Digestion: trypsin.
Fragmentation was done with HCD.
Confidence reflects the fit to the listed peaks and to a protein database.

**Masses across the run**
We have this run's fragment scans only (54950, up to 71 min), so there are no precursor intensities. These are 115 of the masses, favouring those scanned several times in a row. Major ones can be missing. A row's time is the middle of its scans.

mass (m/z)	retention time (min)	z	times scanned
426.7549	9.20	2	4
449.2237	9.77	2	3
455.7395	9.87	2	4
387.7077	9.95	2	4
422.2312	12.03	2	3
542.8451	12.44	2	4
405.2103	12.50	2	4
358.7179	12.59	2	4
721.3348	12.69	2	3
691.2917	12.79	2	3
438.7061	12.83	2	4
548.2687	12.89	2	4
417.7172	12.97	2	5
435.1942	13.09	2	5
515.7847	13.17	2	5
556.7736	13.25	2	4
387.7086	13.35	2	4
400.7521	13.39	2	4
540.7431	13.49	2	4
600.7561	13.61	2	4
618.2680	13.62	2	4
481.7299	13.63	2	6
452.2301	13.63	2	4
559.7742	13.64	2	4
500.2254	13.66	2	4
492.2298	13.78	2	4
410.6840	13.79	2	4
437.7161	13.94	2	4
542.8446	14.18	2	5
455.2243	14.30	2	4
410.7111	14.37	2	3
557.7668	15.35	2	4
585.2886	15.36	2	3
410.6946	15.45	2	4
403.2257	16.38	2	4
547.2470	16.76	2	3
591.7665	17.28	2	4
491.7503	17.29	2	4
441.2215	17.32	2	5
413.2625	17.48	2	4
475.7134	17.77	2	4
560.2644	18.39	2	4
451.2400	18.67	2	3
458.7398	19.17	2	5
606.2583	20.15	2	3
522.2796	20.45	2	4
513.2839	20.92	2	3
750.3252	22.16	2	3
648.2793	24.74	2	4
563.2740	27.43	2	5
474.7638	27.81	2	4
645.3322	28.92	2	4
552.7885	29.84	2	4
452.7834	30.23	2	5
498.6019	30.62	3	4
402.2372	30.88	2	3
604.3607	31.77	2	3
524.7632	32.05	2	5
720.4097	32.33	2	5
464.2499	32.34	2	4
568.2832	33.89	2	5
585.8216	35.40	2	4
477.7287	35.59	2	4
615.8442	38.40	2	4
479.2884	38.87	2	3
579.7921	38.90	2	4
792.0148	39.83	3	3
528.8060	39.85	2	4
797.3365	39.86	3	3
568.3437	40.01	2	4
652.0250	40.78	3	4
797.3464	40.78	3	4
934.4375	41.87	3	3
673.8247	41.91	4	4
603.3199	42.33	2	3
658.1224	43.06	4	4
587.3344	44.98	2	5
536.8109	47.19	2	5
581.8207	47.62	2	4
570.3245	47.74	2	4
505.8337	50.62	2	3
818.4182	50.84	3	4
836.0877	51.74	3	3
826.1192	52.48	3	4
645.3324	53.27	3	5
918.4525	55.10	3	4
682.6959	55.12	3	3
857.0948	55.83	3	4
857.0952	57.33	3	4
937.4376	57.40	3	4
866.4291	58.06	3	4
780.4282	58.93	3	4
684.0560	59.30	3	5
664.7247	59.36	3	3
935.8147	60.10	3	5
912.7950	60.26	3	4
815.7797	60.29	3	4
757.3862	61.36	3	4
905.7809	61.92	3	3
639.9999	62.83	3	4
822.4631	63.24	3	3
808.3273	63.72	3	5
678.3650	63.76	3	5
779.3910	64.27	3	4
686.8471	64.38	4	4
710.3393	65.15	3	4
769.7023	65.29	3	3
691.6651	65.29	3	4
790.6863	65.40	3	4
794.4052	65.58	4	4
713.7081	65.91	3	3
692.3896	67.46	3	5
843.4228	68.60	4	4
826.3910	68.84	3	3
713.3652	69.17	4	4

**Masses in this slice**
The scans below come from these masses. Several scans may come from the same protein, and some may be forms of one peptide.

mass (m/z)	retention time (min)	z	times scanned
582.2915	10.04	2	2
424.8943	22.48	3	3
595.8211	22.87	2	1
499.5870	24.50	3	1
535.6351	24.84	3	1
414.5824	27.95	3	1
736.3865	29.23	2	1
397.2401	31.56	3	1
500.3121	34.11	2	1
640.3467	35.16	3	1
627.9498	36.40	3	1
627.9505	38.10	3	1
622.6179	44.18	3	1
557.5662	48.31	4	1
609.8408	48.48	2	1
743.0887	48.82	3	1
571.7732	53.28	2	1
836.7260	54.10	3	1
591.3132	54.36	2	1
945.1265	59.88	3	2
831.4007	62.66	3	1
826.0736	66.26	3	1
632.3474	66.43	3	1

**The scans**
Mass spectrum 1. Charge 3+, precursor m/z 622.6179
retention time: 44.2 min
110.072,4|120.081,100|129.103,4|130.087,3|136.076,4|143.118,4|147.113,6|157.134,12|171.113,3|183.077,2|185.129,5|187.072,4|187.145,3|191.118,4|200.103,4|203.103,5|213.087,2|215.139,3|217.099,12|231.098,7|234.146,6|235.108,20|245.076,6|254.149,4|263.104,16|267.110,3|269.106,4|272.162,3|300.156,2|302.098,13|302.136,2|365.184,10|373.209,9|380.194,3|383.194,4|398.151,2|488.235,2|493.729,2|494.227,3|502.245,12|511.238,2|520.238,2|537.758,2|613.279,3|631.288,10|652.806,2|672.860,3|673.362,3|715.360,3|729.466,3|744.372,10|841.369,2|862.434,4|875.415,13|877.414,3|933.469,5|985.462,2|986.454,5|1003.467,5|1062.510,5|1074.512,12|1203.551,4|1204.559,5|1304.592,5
Possible sequences:
#1 FDEGLTEAQMIEHMSK | confident
Explained peaks:
- imm. H, 110.07
- imm. F, 120.08
- y1-H2O, 129.10
- y1-NH3, 130.09
- internal GL-CO, 143.12
- y1, 147.11
- internal GL, 171.11
- internal EG, 187.07
- internal LT-CO, 187.15
- internal AQ, 200.10
- internal TE-CO, 203.10
- internal TE-H2O, 213.09
- internal LT, 215.14
- internal TE, 231.10
- y2, 234.15
- a2, 235.11
- internal DE, 245.08
- internal GLT-H2O, 254.15
- b2, 263.10
- internal EH, 267.11
- internal HM, 269.11
- internal GLT, 272.16
- internal EGL, 300.16
- internal DEG, 302.10
- internal TEA, 302.14
- y3, 365.18
- internal IEH, 380.19
- internal EHM, 398.15
- y8-NH3++, 493.73
- y4, 502.25
- internal MIEH, 511.24
- y9++, 537.76
- y5-H2O, 613.28
- y5, 631.29
- y11++, 652.81
- y6, 744.37
- y7, 875.42
- y8-H2O, 985.46
- y8-NH3, 986.45
- y8, 1003.47
- y9, 1074.51
- y10, 1203.55
- y10 isotope, 1204.56
- y11, 1304.59

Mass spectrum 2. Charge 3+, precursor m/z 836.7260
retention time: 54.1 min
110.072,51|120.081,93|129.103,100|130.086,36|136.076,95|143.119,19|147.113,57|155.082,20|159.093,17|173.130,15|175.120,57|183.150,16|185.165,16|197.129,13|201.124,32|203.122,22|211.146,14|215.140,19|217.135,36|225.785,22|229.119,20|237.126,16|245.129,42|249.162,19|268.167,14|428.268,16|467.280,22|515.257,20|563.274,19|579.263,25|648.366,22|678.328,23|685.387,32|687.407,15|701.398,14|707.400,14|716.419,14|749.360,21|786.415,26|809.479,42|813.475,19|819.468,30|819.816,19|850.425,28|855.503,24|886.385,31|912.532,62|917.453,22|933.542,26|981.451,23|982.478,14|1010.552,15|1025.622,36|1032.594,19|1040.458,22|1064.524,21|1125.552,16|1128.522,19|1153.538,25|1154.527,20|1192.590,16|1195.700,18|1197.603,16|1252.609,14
Possible sequences:
#1 LNHTM[Oxidation]SDAPGLVQFMTAVGEM[Oxidation]AR | confident
Explained peaks:
- imm. H, 110.07
- imm. F, 120.08
- y1, 175.12
- internal PGL, 268.17
- y5-CH4SO, 515.26
- y5, 579.26
- y6, 678.33
- y7, 749.36
- y8-CH4SO, 786.42
- y8, 850.43
- b8, 886.39
- y9-CH4SO, 917.45
- y9, 981.45
- b10, 1040.46
- y10-CH4SO, 1064.52
- y10, 1128.52
- b11, 1153.54
- y11-CH4SO, 1192.59
- b12, 1252.61

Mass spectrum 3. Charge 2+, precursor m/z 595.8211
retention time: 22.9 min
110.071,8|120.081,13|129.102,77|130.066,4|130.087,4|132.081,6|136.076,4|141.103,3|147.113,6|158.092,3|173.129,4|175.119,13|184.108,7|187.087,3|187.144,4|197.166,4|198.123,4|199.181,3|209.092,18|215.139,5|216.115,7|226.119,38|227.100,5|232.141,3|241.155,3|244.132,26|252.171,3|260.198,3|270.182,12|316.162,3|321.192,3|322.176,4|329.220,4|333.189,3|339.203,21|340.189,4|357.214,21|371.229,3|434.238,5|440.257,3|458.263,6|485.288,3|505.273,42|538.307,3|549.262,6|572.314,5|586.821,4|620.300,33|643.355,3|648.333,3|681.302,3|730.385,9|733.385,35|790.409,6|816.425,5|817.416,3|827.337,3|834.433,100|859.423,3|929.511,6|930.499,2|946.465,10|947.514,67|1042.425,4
Possible sequences:
#1 DKLTLDATTGR | confident
Explained peaks:
- y1-NH3, 158.09
- y1, 175.12
- internal LT-CO, 187.14
- internal LT, 215.14
- b2-H2O, 226.12
- b2-NH3, 227.10
- y2, 232.14
- b2, 244.13
- y3-NH3, 316.16
- a3, 329.22
- y3, 333.19
- b3-H2O, 339.20
- b3-NH3, 340.19
- b3, 357.21
- y4, 434.24
- b4-H2O, 440.26
- b4, 458.26
- y5, 505.27
- y10++, 538.31
- precursor-H2O++, 586.82
- y6, 620.30
- y7, 733.39
- y8-H2O, 816.43
- y8-NH3, 817.42
- y8, 834.43
- y9-H2O, 929.51
- y9-NH3, 930.50
- y9, 947.51
Probable second peptide in the scan: GWSESASPNVR, charge 2, m/z 595.28; its peaks: y5 572.31, y6 643.36, y7 730.39, y8 859.42, y9 946.47

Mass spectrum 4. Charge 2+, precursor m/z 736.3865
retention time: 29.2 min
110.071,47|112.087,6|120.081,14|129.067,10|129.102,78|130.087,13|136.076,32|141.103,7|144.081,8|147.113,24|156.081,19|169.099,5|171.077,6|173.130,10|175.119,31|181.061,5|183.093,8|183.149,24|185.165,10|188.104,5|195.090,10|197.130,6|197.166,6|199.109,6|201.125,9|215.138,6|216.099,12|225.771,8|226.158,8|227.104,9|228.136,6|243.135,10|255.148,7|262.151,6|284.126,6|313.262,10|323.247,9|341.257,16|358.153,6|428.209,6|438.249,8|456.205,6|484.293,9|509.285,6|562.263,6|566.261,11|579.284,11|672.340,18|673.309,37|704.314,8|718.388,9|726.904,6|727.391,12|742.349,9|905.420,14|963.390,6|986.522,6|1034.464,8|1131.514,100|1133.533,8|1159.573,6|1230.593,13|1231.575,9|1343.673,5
Possible sequences:
#1 KIVPEYYPYGSR | probable
Explained peaks:
- imm. R-NH3, 112.09
- imm. Y, 136.08
- y1, 175.12
- y2, 262.15
- a3, 313.26
- b3-H2O, 323.25
- b3, 341.26
- y5-NH3, 562.26
- y9++, 566.26
- y5, 579.28
- y11++, 672.34
- precursor-H2O++, 727.39
- y6, 742.35
- y7, 905.42
- y8, 1034.46
- y9, 1131.51
- y10, 1230.59
- y11, 1343.67

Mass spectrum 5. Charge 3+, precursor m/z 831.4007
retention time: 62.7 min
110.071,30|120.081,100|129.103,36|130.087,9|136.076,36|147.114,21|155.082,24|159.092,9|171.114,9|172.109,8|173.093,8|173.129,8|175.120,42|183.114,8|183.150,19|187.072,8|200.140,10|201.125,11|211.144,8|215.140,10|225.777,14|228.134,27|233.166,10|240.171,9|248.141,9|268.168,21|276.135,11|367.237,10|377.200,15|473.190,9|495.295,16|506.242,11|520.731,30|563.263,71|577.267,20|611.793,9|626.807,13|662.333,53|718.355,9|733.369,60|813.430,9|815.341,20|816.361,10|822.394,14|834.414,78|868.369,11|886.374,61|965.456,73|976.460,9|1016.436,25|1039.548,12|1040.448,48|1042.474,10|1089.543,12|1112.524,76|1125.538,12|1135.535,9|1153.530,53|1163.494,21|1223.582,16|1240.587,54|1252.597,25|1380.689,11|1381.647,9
Compared with scan 2, this peptide measures about 15.98 Da lighter. The peaks in common include scan 2's b8, b10, b11, b12 and y1. Shifted by that mass: that scan's y7 to 733.37, y9 to 965.46, y10 to 1112.52.
Possible sequences:
#1 LNHTM[Oxidation]SDAPGLVQFMTAVGEMAR | probable
Explained peaks:
- imm. H, 110.07
- imm. F, 120.08
- internal PG, 155.08
- internal GL, 171.11
- internal TA, 173.09
- y1, 175.12
- internal DA, 187.07
- a2, 200.14
- b2, 228.13
- internal QF-CO, 248.14
- internal PGL, 268.17
- internal QF, 276.14
- internal PGLV, 367.24
- y3, 377.20
- internal PGLVQ, 495.30
- y4, 506.24
- b10++, 520.73
- y5, 563.26
- b11++, 577.27
- y11-H2O++, 611.79
- b12++, 626.81
- y6, 662.33
- y13-NH3++, 718.36
- y7, 733.37
- b7, 815.34
- y8, 834.41
- b8-H2O, 868.37
- b8, 886.37
- y9, 965.46
- b10, 1040.45
- b11-CH4SO, 1089.54
- y10, 1112.52
- a11, 1125.54
- b11-H2O, 1135.54
- b11, 1153.53
- y11, 1240.59
- b12, 1252.60

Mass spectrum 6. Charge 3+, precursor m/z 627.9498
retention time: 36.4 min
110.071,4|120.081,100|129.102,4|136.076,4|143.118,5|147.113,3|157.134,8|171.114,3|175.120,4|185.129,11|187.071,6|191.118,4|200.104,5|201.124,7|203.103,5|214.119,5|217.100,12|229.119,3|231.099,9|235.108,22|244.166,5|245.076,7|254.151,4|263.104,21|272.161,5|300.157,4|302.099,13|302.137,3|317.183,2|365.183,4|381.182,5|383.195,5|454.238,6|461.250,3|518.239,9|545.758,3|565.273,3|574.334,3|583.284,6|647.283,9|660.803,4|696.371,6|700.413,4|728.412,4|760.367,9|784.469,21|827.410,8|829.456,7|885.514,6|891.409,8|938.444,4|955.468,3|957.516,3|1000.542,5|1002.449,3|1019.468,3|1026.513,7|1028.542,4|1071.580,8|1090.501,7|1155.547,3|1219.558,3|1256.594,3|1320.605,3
Relative to scan 1, the neutral mass is about 16.00 Da heavier. Shared peaks include scan 1's b2 and y1. Shifted by that mass: scan 1's y3 to 381.18, y4 to 518.24, y5 to 647.28, y6 to 760.37, y7 to 891.41.
Possible sequences:
#1 FDEGLTEAQMIEHM[Oxidation]SK | confident
Explained peaks:
- imm. H, 110.07
- imm. F, 120.08
- y1-H2O, 129.10
- internal GL-CO, 143.12
- y1, 147.11
- internal GL, 171.11
- internal EG, 187.07
- internal AQ, 200.10
- internal TE-CO, 203.10
- internal TE, 231.10
- a2, 235.11
- internal DE, 245.08
- internal GLT-H2O, 254.15
- b2, 263.10
- internal GLT, 272.16
- internal EGL, 300.16
- internal DEG, 302.10
- internal TEA, 302.14
- y3-CH4SO, 317.18
- y3, 381.18
- y4, 518.24
- y9++, 545.76
- y5-CH4SO, 583.28
- y5, 647.28
- y11++, 660.80
- y6-CH4SO, 696.37
- y6, 760.37
- y7-CH4SO, 827.41
- y7, 891.41
- y8-CH4SO, 955.47
- y8-NH3, 1002.45
- y8, 1019.47
- y9-CH4SO, 1026.51
- y9, 1090.50
- y10-CH4SO, 1155.55
- y10, 1219.56
- y11-CH4SO, 1256.59
- y11, 1320.61

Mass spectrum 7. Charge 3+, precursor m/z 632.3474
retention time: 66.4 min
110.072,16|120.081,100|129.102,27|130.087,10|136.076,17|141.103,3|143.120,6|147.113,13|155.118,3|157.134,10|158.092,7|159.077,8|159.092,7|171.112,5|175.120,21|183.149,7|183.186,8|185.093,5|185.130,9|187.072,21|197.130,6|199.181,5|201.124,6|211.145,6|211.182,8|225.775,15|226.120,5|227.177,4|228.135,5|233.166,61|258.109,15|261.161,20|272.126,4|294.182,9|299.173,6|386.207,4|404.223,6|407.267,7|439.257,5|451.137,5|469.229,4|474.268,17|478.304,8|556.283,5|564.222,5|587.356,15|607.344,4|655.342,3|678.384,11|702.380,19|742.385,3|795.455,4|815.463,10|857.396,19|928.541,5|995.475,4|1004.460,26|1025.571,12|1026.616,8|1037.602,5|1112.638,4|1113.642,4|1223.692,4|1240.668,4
Possible sequences:
#1 DAALNAVQSPLLDIGIER | confident
Explained peaks:
- y1-NH3, 158.09
- a2, 159.08
- y1, 175.12
- b2, 187.07
- b3, 258.11
- y5++, 294.18
- internal ALN, 299.17
- internal AVQS, 386.21
- internal PLLD, 439.26
- y4, 474.27
- b6, 556.28
- y5, 587.36
- b7, 655.34
- y6, 702.38
- y7, 815.46
- y8, 928.54
- y10, 1112.64
- y10 isotope, 1113.64
- y11, 1240.67

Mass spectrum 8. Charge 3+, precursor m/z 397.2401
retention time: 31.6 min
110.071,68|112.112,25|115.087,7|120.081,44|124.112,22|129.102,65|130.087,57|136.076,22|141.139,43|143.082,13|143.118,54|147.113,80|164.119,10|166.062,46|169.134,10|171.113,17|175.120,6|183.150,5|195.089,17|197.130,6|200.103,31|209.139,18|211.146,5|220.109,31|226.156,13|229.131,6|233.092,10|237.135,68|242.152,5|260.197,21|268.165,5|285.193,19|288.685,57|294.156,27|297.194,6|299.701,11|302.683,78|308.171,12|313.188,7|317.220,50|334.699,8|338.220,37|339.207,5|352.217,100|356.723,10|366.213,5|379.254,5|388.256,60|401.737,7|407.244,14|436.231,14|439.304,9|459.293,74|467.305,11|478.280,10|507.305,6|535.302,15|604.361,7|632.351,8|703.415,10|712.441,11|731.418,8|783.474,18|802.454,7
Possible sequences:
#1 VHGLAGT[Dehydrated]LAAGLK | probable
Explained peaks:
- imm. H, 110.07
- internal AA-CO, 115.09
- y1-H2O, 129.10
- y1-NH3, 130.09
- internal AA, 143.08
- internal GL-CO, 143.12
- y1, 147.11
- internal T[Dehydrated]L-CO, 169.13
- internal GL, 171.11
- internal HG, 195.09
- internal T[Dehydrated]L, 197.13
- internal AAG, 200.10
- a2, 209.14
- b2, 237.14
- internal GLA, 242.15
- y2, 260.20
- internal T[Dehydrated]LA, 268.17
- b3, 294.16
- internal HGL, 308.17
- internal LAAG, 313.19
- y3, 317.22
- y8++, 356.72
- b8++, 366.21
- y4, 388.26
- b9++, 401.74
- b4, 407.24
- y5, 459.29
- b5, 478.28
- a6, 507.31
- b6, 535.30
- y8, 712.44
- b8, 731.42
- y9, 783.47
- b9, 802.45

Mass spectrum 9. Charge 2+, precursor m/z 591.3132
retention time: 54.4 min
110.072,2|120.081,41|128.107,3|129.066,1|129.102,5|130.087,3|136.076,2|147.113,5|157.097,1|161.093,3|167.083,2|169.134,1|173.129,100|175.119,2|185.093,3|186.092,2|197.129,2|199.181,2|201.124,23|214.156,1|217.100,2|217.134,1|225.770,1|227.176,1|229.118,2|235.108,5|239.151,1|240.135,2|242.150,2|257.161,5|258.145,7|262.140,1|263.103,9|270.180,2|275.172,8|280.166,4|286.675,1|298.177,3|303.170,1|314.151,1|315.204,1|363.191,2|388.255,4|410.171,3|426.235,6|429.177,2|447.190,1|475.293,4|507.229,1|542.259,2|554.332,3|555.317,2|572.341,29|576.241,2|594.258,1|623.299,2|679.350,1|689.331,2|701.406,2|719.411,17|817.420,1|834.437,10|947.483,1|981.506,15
Possible sequences:
#1 SIFDFPSIQK | confident
Explained peaks:
- imm. F, 120.08
- y1-H2O, 129.10
- y1-NH3, 130.09
- y1, 147.11
- internal PS-CO, 157.10
- internal PS-H2O, 167.08
- a2, 173.13
- internal PS, 185.09
- b2, 201.12
- internal IQ-CO, 214.16
- internal FD-CO, 235.11
- internal IQ, 242.15
- y2-H2O, 257.16
- y2-NH3, 258.15
- internal FD, 263.10
- y2, 275.17
- internal PSI-H2O, 280.17
- y5++, 286.68
- internal PSI, 298.18
- y3, 388.26
- internal FDF, 410.17
- internal PSIQ, 426.24
- internal DFPS, 447.19
- y4, 475.29
- internal FDFP, 507.23
- y5-H2O, 554.33
- y5-NH3, 555.32
- y5, 572.34
- b6-H2O, 689.33
- y6-H2O, 701.41
- y6, 719.41
- y7, 834.44
- y8, 981.51

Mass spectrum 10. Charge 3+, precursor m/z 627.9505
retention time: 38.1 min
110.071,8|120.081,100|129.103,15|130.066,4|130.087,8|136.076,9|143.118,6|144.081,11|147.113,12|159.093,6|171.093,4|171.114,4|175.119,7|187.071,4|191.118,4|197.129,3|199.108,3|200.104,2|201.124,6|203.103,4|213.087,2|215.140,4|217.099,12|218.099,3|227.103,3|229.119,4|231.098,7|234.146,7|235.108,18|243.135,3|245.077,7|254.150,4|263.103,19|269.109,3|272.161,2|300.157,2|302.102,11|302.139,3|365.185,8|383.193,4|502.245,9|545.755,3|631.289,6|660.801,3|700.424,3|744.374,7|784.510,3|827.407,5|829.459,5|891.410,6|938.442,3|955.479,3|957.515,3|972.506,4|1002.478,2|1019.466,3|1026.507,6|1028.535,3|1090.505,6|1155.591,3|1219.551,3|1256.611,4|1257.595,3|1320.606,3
Same precursor as scan 6, but 2 min later. A modification may sit on another residue here, which would move the fragments between the two sites. Shared peaks include that scan's y1, y7, y8, y9, y9++, y10, y11 and y11++.
Possible sequences:
#1 FDEGLTEAQM[Oxidation]IEHMSK | confident
Explained peaks:
- imm. H, 110.07
- imm. F, 120.08
- y1-H2O, 129.10
- y1-NH3, 130.09
- internal GL-CO, 143.12
- y1, 147.11
- internal GL, 171.11
- internal EG, 187.07
- internal LT-H2O, 197.13
- internal AQ, 200.10
- internal TE-CO, 203.10
- internal TE-H2O, 213.09
- internal LT, 215.14
- internal TE, 231.10
- y2, 234.15
- a2, 235.11
- internal IE, 243.14
- internal DE, 245.08
- internal GLT-H2O, 254.15
- b2, 263.10
- internal HM, 269.11
- internal GLT, 272.16
- internal EGL, 300.16
- internal DEG, 302.10
- y3, 365.19
- y4, 502.25
- y9++, 545.76
- y5, 631.29
- y11++, 660.80
- y6, 744.37
- y7-CH4SO, 827.41
- y7, 891.41
- y8, 1019.47
- y9-CH4SO, 1026.51
- y9, 1090.51
- y10, 1219.55
- y11, 1320.61

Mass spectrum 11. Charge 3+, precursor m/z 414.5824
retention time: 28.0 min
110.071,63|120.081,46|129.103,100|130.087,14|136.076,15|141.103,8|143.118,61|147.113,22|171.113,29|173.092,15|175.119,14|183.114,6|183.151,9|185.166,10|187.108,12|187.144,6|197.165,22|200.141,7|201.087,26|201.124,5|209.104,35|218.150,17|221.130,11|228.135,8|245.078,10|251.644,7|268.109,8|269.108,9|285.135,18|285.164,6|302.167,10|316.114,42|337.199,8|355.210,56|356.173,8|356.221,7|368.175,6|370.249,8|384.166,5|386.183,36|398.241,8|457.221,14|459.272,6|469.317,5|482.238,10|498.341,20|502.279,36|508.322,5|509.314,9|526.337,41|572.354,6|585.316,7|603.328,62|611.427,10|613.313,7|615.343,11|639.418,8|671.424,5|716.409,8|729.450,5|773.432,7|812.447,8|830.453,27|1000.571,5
Possible sequences:
#1 KIGLGGLTFHAK | confident
Explained peaks:
- imm. H, 110.07
- imm. F, 120.08
- y1-H2O, 129.10
- y1-NH3, 130.09
- b3-H2O++, 141.10
- internal IG-CO, 143.12
- y1, 147.11
- internal IG, 171.11
- y2-H2O, 200.14
- y2-NH3, 201.12
- internal HA, 209.10
- y2, 218.15
- internal GLG, 228.14
- y4++, 251.64
- internal FH, 285.14
- y5++, 302.17
- y3-H2O, 337.20
- y3, 355.21
- internal FHA, 356.17
- internal TFH-H2O, 368.18
- internal TFH, 386.18
- internal TFHA, 457.22
- b5, 469.32
- a6, 498.34
- y4, 502.28
- b6-H2O, 508.32
- b6-NH3, 509.31
- b6, 526.34
- y5-H2O, 585.32
- y5, 603.33
- a7, 611.43
- b7, 639.42
- y6, 716.41
- y7, 773.43
- y8-H2O, 812.45
- y8, 830.45
- y10, 1000.57

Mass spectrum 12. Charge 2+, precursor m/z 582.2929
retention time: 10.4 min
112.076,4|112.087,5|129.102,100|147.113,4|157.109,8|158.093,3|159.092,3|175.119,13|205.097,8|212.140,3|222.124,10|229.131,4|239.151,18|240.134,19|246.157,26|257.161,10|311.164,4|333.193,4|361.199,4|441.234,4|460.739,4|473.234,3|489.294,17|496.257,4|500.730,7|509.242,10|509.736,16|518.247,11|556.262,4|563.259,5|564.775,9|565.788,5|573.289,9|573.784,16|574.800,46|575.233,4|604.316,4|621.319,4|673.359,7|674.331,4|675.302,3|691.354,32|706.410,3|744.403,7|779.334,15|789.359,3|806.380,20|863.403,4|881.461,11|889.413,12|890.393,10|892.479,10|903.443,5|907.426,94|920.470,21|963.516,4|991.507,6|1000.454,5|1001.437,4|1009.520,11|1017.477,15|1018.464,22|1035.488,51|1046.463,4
Possible sequences:
#1 KQTDSDRWK | confident
Explained peaks:
- imm. R-NH3, 112.09
- y1-H2O, 129.10
- y1, 147.11
- imm. W, 159.09
- b2-H2O, 239.15
- b2-NH3, 240.13
- b2, 257.16
- y2, 333.19
- b4, 473.23
- y3, 489.29
- b8-NH3++, 500.73
- b8++, 509.24
- y8-NH3++, 509.74
- y8++, 518.25
- precursor-H2O++, 573.29
- precursor-NH3++, 573.78
- y4, 604.32
- y5-NH3, 674.33
- b6, 675.30
- y5, 691.35
- y6-NH3, 789.36
- y6, 806.38
- y7-H2O, 889.41
- y7, 907.43
- b8-NH3, 1000.45
- b8, 1017.48
- y8-NH3, 1018.46
- y8, 1035.49

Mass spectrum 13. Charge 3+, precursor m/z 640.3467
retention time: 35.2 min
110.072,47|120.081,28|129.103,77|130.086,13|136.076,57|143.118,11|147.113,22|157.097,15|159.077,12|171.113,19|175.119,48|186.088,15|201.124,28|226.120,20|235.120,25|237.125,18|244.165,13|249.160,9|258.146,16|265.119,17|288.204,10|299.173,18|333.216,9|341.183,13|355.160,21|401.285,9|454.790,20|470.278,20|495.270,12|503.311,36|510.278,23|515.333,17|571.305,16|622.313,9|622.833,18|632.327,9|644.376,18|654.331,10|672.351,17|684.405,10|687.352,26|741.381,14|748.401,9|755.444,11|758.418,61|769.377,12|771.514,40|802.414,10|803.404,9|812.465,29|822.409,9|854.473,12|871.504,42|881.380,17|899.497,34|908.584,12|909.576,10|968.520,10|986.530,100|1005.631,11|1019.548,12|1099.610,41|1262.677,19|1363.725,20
Possible sequences:
#1 IGQTGVTYISSGALTHSVK | confident
Explained peaks:
- imm. H, 110.07
- y1-H2O, 129.10
- y1-NH3, 130.09
- imm. Y, 136.08
- a2, 143.12
- y1, 147.11
- b2, 171.11
- internal TGV, 258.15
- b3, 299.17
- y3, 333.22
- y4, 470.28
- y12-H2O++, 622.83
- y6, 684.41
- y7, 755.44
- b8-H2O, 802.41
- y8, 812.47
- y9, 899.50
- y10-H2O, 968.52
- y10, 986.53
- y11, 1099.61
- y12, 1262.68
- y13, 1363.73

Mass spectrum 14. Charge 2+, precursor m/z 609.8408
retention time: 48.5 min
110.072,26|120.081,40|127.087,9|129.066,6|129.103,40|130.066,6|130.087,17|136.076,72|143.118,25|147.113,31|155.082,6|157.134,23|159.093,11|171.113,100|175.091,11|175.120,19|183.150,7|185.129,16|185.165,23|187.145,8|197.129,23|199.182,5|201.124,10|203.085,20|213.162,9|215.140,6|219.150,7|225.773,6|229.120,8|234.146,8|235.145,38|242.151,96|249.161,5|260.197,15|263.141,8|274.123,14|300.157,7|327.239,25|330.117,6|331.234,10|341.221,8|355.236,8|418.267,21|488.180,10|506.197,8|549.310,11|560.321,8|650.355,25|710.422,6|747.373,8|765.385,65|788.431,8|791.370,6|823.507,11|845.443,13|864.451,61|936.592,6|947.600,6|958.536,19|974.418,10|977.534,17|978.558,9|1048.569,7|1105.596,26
Possible sequences:
#1 LGALVDTMSALK | confident
Explained peaks:
- internal GA, 129.07
- y1-H2O, 129.10
- y1-NH3, 130.09
- a2, 143.12
- y1, 147.11
- internal AL-CO, 157.13
- b2, 171.11
- internal AL, 185.13
- internal LV-CO, 185.17
- internal LV, 213.16
- b3, 242.15
- y2, 260.20
- a4, 327.24
- y3, 331.23
- internal GALV, 341.22
- b4, 355.24
- y4, 418.27
- y5, 549.31
- y6, 650.36
- y7-H2O, 747.37
- y7, 765.39
- y8, 864.45
- y9, 977.53
- y10, 1048.57
- y11, 1105.60

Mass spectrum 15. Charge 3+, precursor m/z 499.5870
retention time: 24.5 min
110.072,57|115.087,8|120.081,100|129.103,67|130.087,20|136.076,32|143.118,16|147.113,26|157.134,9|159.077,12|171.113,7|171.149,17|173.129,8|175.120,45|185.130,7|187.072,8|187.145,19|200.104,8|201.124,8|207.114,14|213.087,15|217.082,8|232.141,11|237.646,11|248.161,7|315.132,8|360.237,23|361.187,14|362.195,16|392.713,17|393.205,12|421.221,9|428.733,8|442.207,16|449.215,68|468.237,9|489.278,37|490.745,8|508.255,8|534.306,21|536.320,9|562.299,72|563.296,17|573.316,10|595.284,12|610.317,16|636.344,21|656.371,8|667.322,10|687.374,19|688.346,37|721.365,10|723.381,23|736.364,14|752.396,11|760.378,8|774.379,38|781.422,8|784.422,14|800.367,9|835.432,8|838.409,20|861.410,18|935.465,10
Possible sequences:
#1 RYELPDSFEGRK | confident
Explained peaks:
- imm. F, 120.08
- y1-H2O, 129.10
- y1-NH3, 130.09
- imm. Y, 136.08
- y1, 147.11
- internal EG-CO, 159.08
- internal EG, 187.07
- internal PD, 213.09
- y3, 360.24
- y6++, 362.20
- a3, 421.22
- b3, 449.22
- y8++, 468.24
- y4, 489.28
- a4, 534.31
- b4, 562.30
- y5, 636.34
- b11-NH3++, 667.32
- y6, 723.38
- b6, 774.38
- y7, 838.41
- b7, 861.41
- y8, 935.47

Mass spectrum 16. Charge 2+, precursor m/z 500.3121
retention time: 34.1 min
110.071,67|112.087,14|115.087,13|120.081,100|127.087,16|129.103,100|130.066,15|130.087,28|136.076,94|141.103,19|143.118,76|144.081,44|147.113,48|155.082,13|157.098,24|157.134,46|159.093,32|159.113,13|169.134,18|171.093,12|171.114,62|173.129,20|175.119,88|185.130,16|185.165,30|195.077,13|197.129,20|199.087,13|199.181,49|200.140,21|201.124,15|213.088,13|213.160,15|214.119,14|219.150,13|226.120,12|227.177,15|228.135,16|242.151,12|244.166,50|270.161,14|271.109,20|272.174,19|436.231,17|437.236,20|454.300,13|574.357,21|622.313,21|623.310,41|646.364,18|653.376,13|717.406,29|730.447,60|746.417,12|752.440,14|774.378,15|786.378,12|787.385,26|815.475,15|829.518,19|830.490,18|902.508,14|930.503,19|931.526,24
Possible sequences:
#1 VAVGVLSGAVK | probable
Explained peaks:
- y1-H2O, 129.10
- y1-NH3, 130.09
- a2, 143.12
- y1, 147.11
- b2, 171.11
- y6, 574.36
- y8, 730.45
- y9, 829.52

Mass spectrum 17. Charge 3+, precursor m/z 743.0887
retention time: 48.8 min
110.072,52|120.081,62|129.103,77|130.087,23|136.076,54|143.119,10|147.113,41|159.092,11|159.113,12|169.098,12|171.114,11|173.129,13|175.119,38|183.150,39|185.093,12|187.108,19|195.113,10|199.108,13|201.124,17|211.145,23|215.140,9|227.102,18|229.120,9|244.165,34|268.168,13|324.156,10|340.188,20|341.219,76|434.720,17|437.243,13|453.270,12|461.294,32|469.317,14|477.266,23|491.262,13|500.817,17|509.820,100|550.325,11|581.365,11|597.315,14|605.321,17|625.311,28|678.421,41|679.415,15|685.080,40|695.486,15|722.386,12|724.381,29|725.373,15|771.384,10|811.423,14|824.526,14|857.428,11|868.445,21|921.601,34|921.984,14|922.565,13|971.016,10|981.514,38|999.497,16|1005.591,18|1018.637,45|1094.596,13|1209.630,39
Possible sequences:
#1 PIYNHVSGLLDPPELIKPPK | confident
Explained peaks:
- imm. H, 110.07
- y1-H2O, 129.10
- y1-NH3, 130.09
- imm. Y, 136.08
- y1, 147.11
- internal VS-CO, 159.11
- internal VS-H2O, 169.10
- y3++, 171.11
- a2, 183.15
- internal VS, 187.11
- internal PP, 195.11
- internal PE-CO, 199.11
- internal LD-CO, 201.12
- b2, 211.15
- internal PE, 227.10
- internal LD, 229.12
- y2, 244.17
- internal PPE, 324.16
- internal PEL, 340.19
- y3, 341.22
- b8++, 434.72
- internal PPEL, 437.24
- internal PELI, 453.27
- y8++, 461.29
- y4, 469.32
- b9++, 491.26
- y9-H2O++, 500.82
- y9++, 509.82
- internal PPELI, 550.33
- internal PELIK, 581.37
- a5, 597.32
- b11++, 605.32
- b5, 625.31
- internal PPELIK, 678.42
- y6, 695.49
- b6, 724.38
- y7, 824.53
- b9, 981.51
- y9, 1018.64
- b10, 1094.60
- b11, 1209.63

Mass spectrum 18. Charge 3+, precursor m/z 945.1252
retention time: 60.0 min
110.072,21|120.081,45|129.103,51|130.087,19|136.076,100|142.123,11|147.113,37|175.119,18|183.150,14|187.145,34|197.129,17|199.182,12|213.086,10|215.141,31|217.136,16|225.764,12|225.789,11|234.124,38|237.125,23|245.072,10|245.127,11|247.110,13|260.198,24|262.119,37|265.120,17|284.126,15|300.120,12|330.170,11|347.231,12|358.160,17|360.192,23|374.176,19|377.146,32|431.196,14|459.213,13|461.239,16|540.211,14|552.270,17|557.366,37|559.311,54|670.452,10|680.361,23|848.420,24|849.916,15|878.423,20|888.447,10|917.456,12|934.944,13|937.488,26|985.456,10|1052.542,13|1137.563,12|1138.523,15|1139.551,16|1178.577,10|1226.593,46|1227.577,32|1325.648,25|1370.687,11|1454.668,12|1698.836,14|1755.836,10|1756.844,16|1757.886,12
Possible sequences:
#1 LTYTLDEIEGPFEVSSDGTVKFEEK | probable
Explained peaks:
- imm. F, 120.08
- y1-H2O, 129.10
- y1-NH3, 130.09
- imm. Y, 136.08
- y1, 147.11
- a2, 187.15
- b2-H2O, 197.13
- b2, 215.14
- internal PF-CO, 217.14
- internal TY-CO, 237.13
- internal PF, 245.13
- internal TY-H2O, 247.11
- internal TY, 265.12
- internal EGP, 284.13
- internal LDE, 358.16
- b3-H2O, 360.19
- internal EGPF, 431.20
- b4-H2O, 461.24
- y4, 552.27
- y5, 680.36
- y15++, 849.92
- y16++, 878.42
- y8, 937.49
- y9, 1052.54
- y10, 1139.55
- y11, 1226.59
- y12, 1325.65
- y15, 1698.84
- y16, 1755.84
- y16 isotope, 1756.84

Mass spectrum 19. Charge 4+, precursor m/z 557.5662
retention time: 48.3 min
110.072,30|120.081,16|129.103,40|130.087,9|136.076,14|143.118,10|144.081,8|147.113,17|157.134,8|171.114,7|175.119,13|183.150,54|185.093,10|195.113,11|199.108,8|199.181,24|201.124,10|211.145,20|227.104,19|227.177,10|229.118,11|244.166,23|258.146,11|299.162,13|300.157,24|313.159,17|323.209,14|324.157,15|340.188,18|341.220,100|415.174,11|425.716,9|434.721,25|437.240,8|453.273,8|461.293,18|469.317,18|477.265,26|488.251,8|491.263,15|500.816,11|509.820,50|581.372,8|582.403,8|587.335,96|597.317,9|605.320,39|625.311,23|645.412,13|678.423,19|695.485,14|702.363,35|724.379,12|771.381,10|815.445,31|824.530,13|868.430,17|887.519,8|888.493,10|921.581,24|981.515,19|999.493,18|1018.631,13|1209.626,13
Same neutral mass as scan 17, at another charge. Recurring here: that scan's y3, y3++, y4, y6, y7, y8++, y9 and y9++.
Possible sequences:
#1 PIYNHVSGLLDPPELIKPPK | confident
Explained peaks:
- imm. H, 110.07
- y1-H2O, 129.10
- y1-NH3, 130.09
- imm. Y, 136.08
- y1, 147.11
- y3++, 171.11
- a2, 183.15
- internal PP, 195.11
- internal PE-CO, 199.11
- internal LL-CO, 199.18
- internal LD-CO, 201.12
- b2, 211.15
- internal PE, 227.10
- internal LL, 227.18
- internal LD, 229.12
- y2, 244.17
- internal SGL, 258.15
- b5++, 313.16
- y3-H2O, 323.21
- internal PPE, 324.16
- internal PEL, 340.19
- y3, 341.22
- internal YNH, 415.17
- b8-H2O++, 425.72
- b8++, 434.72
- internal PPEL, 437.24
- internal PELI, 453.27
- y8++, 461.29
- y4, 469.32
- b4, 488.25
- b9++, 491.26
- y9-H2O++, 500.82
- y9++, 509.82
- internal PELIK, 581.37
- y5, 582.40
- a5, 597.32
- b11++, 605.32
- b5, 625.31
- internal PPELIK, 678.42
- y6, 695.49
- b13++, 702.36
- b6, 724.38
- y7, 824.53
- b8, 868.43
- y8, 921.58
- b9, 981.52
- y9, 1018.63
- b11, 1209.63

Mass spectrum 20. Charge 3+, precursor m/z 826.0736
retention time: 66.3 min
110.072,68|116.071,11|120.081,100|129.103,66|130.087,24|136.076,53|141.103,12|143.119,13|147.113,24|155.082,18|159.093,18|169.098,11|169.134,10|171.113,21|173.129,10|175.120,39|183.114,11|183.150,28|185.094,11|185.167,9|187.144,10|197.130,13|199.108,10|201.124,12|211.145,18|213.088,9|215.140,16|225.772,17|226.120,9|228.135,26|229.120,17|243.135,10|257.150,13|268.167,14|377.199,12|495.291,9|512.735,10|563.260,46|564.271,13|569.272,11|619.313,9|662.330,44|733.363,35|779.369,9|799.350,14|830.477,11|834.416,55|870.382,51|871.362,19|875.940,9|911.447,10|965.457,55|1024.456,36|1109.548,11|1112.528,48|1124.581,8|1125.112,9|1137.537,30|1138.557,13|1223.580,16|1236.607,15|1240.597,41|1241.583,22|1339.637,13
Relative to scan 5, the neutral mass is about 15.98 Da lighter. Recurring here: that scan's y3, y5, y6, y7, y8, y9, y10 and y11. Moved by the same mass, divided by the ion's charge: that scan's b7 to 799.35, b8 to 870.38, b10 to 1024.46, b10++ to 512.74, b11 to 1137.54.
Possible sequences:
#1 LNHTMSDAPGLVQFMTAVGEMAR | probable
Explained peaks:
- imm. H, 110.07
- imm. F, 120.08
- internal AP-CO, 141.10
- internal GL-CO, 143.12
- internal PG, 155.08
- internal AP, 169.10
- internal GL, 171.11
- y1, 175.12
- internal APG, 226.12
- b2, 228.14
- internal PGL, 268.17
- y3, 377.20
- internal PGLVQ, 495.29
- b10++, 512.74
- y5, 563.26
- b11++, 569.27
- y6, 662.33
- y7, 733.36
- b7, 799.35
- y8, 834.42
- b8, 870.38
- y9, 965.46
- b10, 1024.46
- a11, 1109.55
- y10, 1112.53
- b11, 1137.54
- b12, 1236.61
- y11, 1240.60
- y12, 1339.64

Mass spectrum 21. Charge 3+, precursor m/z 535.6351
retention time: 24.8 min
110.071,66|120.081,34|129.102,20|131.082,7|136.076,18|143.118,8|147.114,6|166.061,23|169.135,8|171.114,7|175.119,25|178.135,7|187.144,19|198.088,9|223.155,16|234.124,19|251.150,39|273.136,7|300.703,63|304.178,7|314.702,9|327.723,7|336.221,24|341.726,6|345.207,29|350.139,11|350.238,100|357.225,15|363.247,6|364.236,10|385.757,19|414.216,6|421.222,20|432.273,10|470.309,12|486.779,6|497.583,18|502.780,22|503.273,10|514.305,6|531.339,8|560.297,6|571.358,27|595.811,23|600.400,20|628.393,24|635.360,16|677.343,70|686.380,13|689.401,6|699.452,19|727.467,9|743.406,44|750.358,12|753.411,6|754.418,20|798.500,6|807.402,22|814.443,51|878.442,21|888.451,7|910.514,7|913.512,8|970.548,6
Possible sequences:
#1 FRKPVVAGDTLVM[Oxidation]R | confident
Explained peaks:
- imm. F, 120.08
- y1, 175.12
- b2, 304.18
- b5++, 314.70
- y3-CH4SO, 357.23
- b6++, 364.24
- y3, 421.22
- b3, 432.27
- y4-CH4SO, 470.31
- precursor-CH4SO+++, 514.31
- y5-CH4SO, 571.36
- a5, 600.40
- b5, 628.39
- y5, 635.36
- y6-CH4SO, 686.38
- b6, 727.47
- y7-CH4SO, 743.41
- b7, 798.50
- y7, 807.40
- y8-CH4SO, 814.44
- y8, 878.44
- y9-CH4SO, 913.51
- b9, 970.55

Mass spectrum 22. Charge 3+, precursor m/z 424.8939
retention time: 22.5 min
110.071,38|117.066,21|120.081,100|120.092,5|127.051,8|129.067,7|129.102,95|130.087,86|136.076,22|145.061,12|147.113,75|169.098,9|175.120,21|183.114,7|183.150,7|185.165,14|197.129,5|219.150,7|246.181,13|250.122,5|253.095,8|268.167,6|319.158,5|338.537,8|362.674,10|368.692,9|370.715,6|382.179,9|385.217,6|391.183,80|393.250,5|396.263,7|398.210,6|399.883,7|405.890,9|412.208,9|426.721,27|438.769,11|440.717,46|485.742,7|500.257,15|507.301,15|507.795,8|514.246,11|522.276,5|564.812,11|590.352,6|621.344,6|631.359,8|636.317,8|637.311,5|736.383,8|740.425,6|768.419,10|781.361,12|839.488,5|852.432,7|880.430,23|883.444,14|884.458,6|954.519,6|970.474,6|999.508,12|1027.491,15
Possible sequences:
#1 GSDHLRDVFVK | confident
Explained peaks:
- imm. H, 110.07
- a2, 117.07
- imm. F, 120.08
- b2-H2O, 127.05
- y1-H2O, 129.10
- y1-NH3, 130.09
- b2, 145.06
- y1, 147.11
- y3++, 197.13
- y2, 246.18
- internal DH, 253.10
- y8+++, 338.54
- b7-H2O++, 382.18
- b7++, 391.18
- y3, 393.25
- y10+++, 405.89
- y7++, 438.77
- b8++, 440.72
- y8++, 507.30
- internal DHLR, 522.28
- y9++, 564.81
- b7, 781.36
- a8, 852.43
- b8, 880.43
- a9, 999.51
- b9, 1027.49

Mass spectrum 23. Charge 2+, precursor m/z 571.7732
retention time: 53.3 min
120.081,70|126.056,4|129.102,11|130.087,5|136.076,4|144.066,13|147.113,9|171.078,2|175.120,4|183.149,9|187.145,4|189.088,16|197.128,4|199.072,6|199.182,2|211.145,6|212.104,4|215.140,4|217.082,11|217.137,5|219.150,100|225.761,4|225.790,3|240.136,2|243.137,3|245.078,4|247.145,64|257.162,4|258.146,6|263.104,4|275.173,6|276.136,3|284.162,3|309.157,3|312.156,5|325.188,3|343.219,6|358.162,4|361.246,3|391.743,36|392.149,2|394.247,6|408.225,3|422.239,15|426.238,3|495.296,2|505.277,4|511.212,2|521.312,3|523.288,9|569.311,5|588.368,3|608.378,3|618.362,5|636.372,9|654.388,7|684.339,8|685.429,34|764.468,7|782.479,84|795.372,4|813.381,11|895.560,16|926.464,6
Possible sequences:
#1 DTLEDFFQK | confident
Explained peaks:
- imm. F, 120.08
- y1-H2O, 129.10
- y1-NH3, 130.09
- y1, 147.11
- a2, 189.09
- b2-H2O, 199.07
- b2, 217.08
- y2-H2O, 257.16
- y2-NH3, 258.15
- y2, 275.17
- b3-H2O, 312.16
- internal LED, 358.16
- internal EDF, 392.15
- y3, 422.24
- y4, 569.31
- y5, 684.34
- y6-H2O, 795.37
- y6, 813.38
- y7, 926.46

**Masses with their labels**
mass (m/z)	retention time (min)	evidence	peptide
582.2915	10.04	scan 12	KQTDSDRWK
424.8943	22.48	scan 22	GSDHLRDVFVK
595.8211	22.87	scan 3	DKLTLDATTGR
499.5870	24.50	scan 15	RYELPDSFEGRK
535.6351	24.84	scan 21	FRKPVVAGDTLVM[Oxidation]R
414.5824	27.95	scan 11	KIGLGGLTFHAK
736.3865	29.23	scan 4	KIVPEYYPYGSR
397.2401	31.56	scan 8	VHGLAGT[Dehydrated]LAAGLK
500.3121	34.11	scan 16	VAVGVLSGAVK
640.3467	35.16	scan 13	IGQTGVTYISSGALTHSVK
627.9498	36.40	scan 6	FDEGLTEAQMIEHM[Oxidation]SK
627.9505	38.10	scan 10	FDEGLTEAQM[Oxidation]IEHMSK
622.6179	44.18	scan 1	FDEGLTEAQMIEHMSK
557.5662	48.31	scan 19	PIYNHVSGLLDPPELIKPPK
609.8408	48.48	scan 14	LGALVDTMSALK
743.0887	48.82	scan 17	PIYNHVSGLLDPPELIKPPK
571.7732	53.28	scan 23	DTLEDFFQK
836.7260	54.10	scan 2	LNHTM[Oxidation]SDAPGLVQFMTAVGEM[Oxidation]AR
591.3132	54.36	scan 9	SIFDFPSIQK
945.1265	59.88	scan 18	LTYTLDEIEGPFEVSSDGTVKFEEK
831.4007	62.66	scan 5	LNHTM[Oxidation]SDAPGLVQFMTAVGEMAR
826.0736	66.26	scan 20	LNHTMSDAPGLVQFMTAVGEMAR
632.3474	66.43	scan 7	DAALNAVQSPLLDIGIER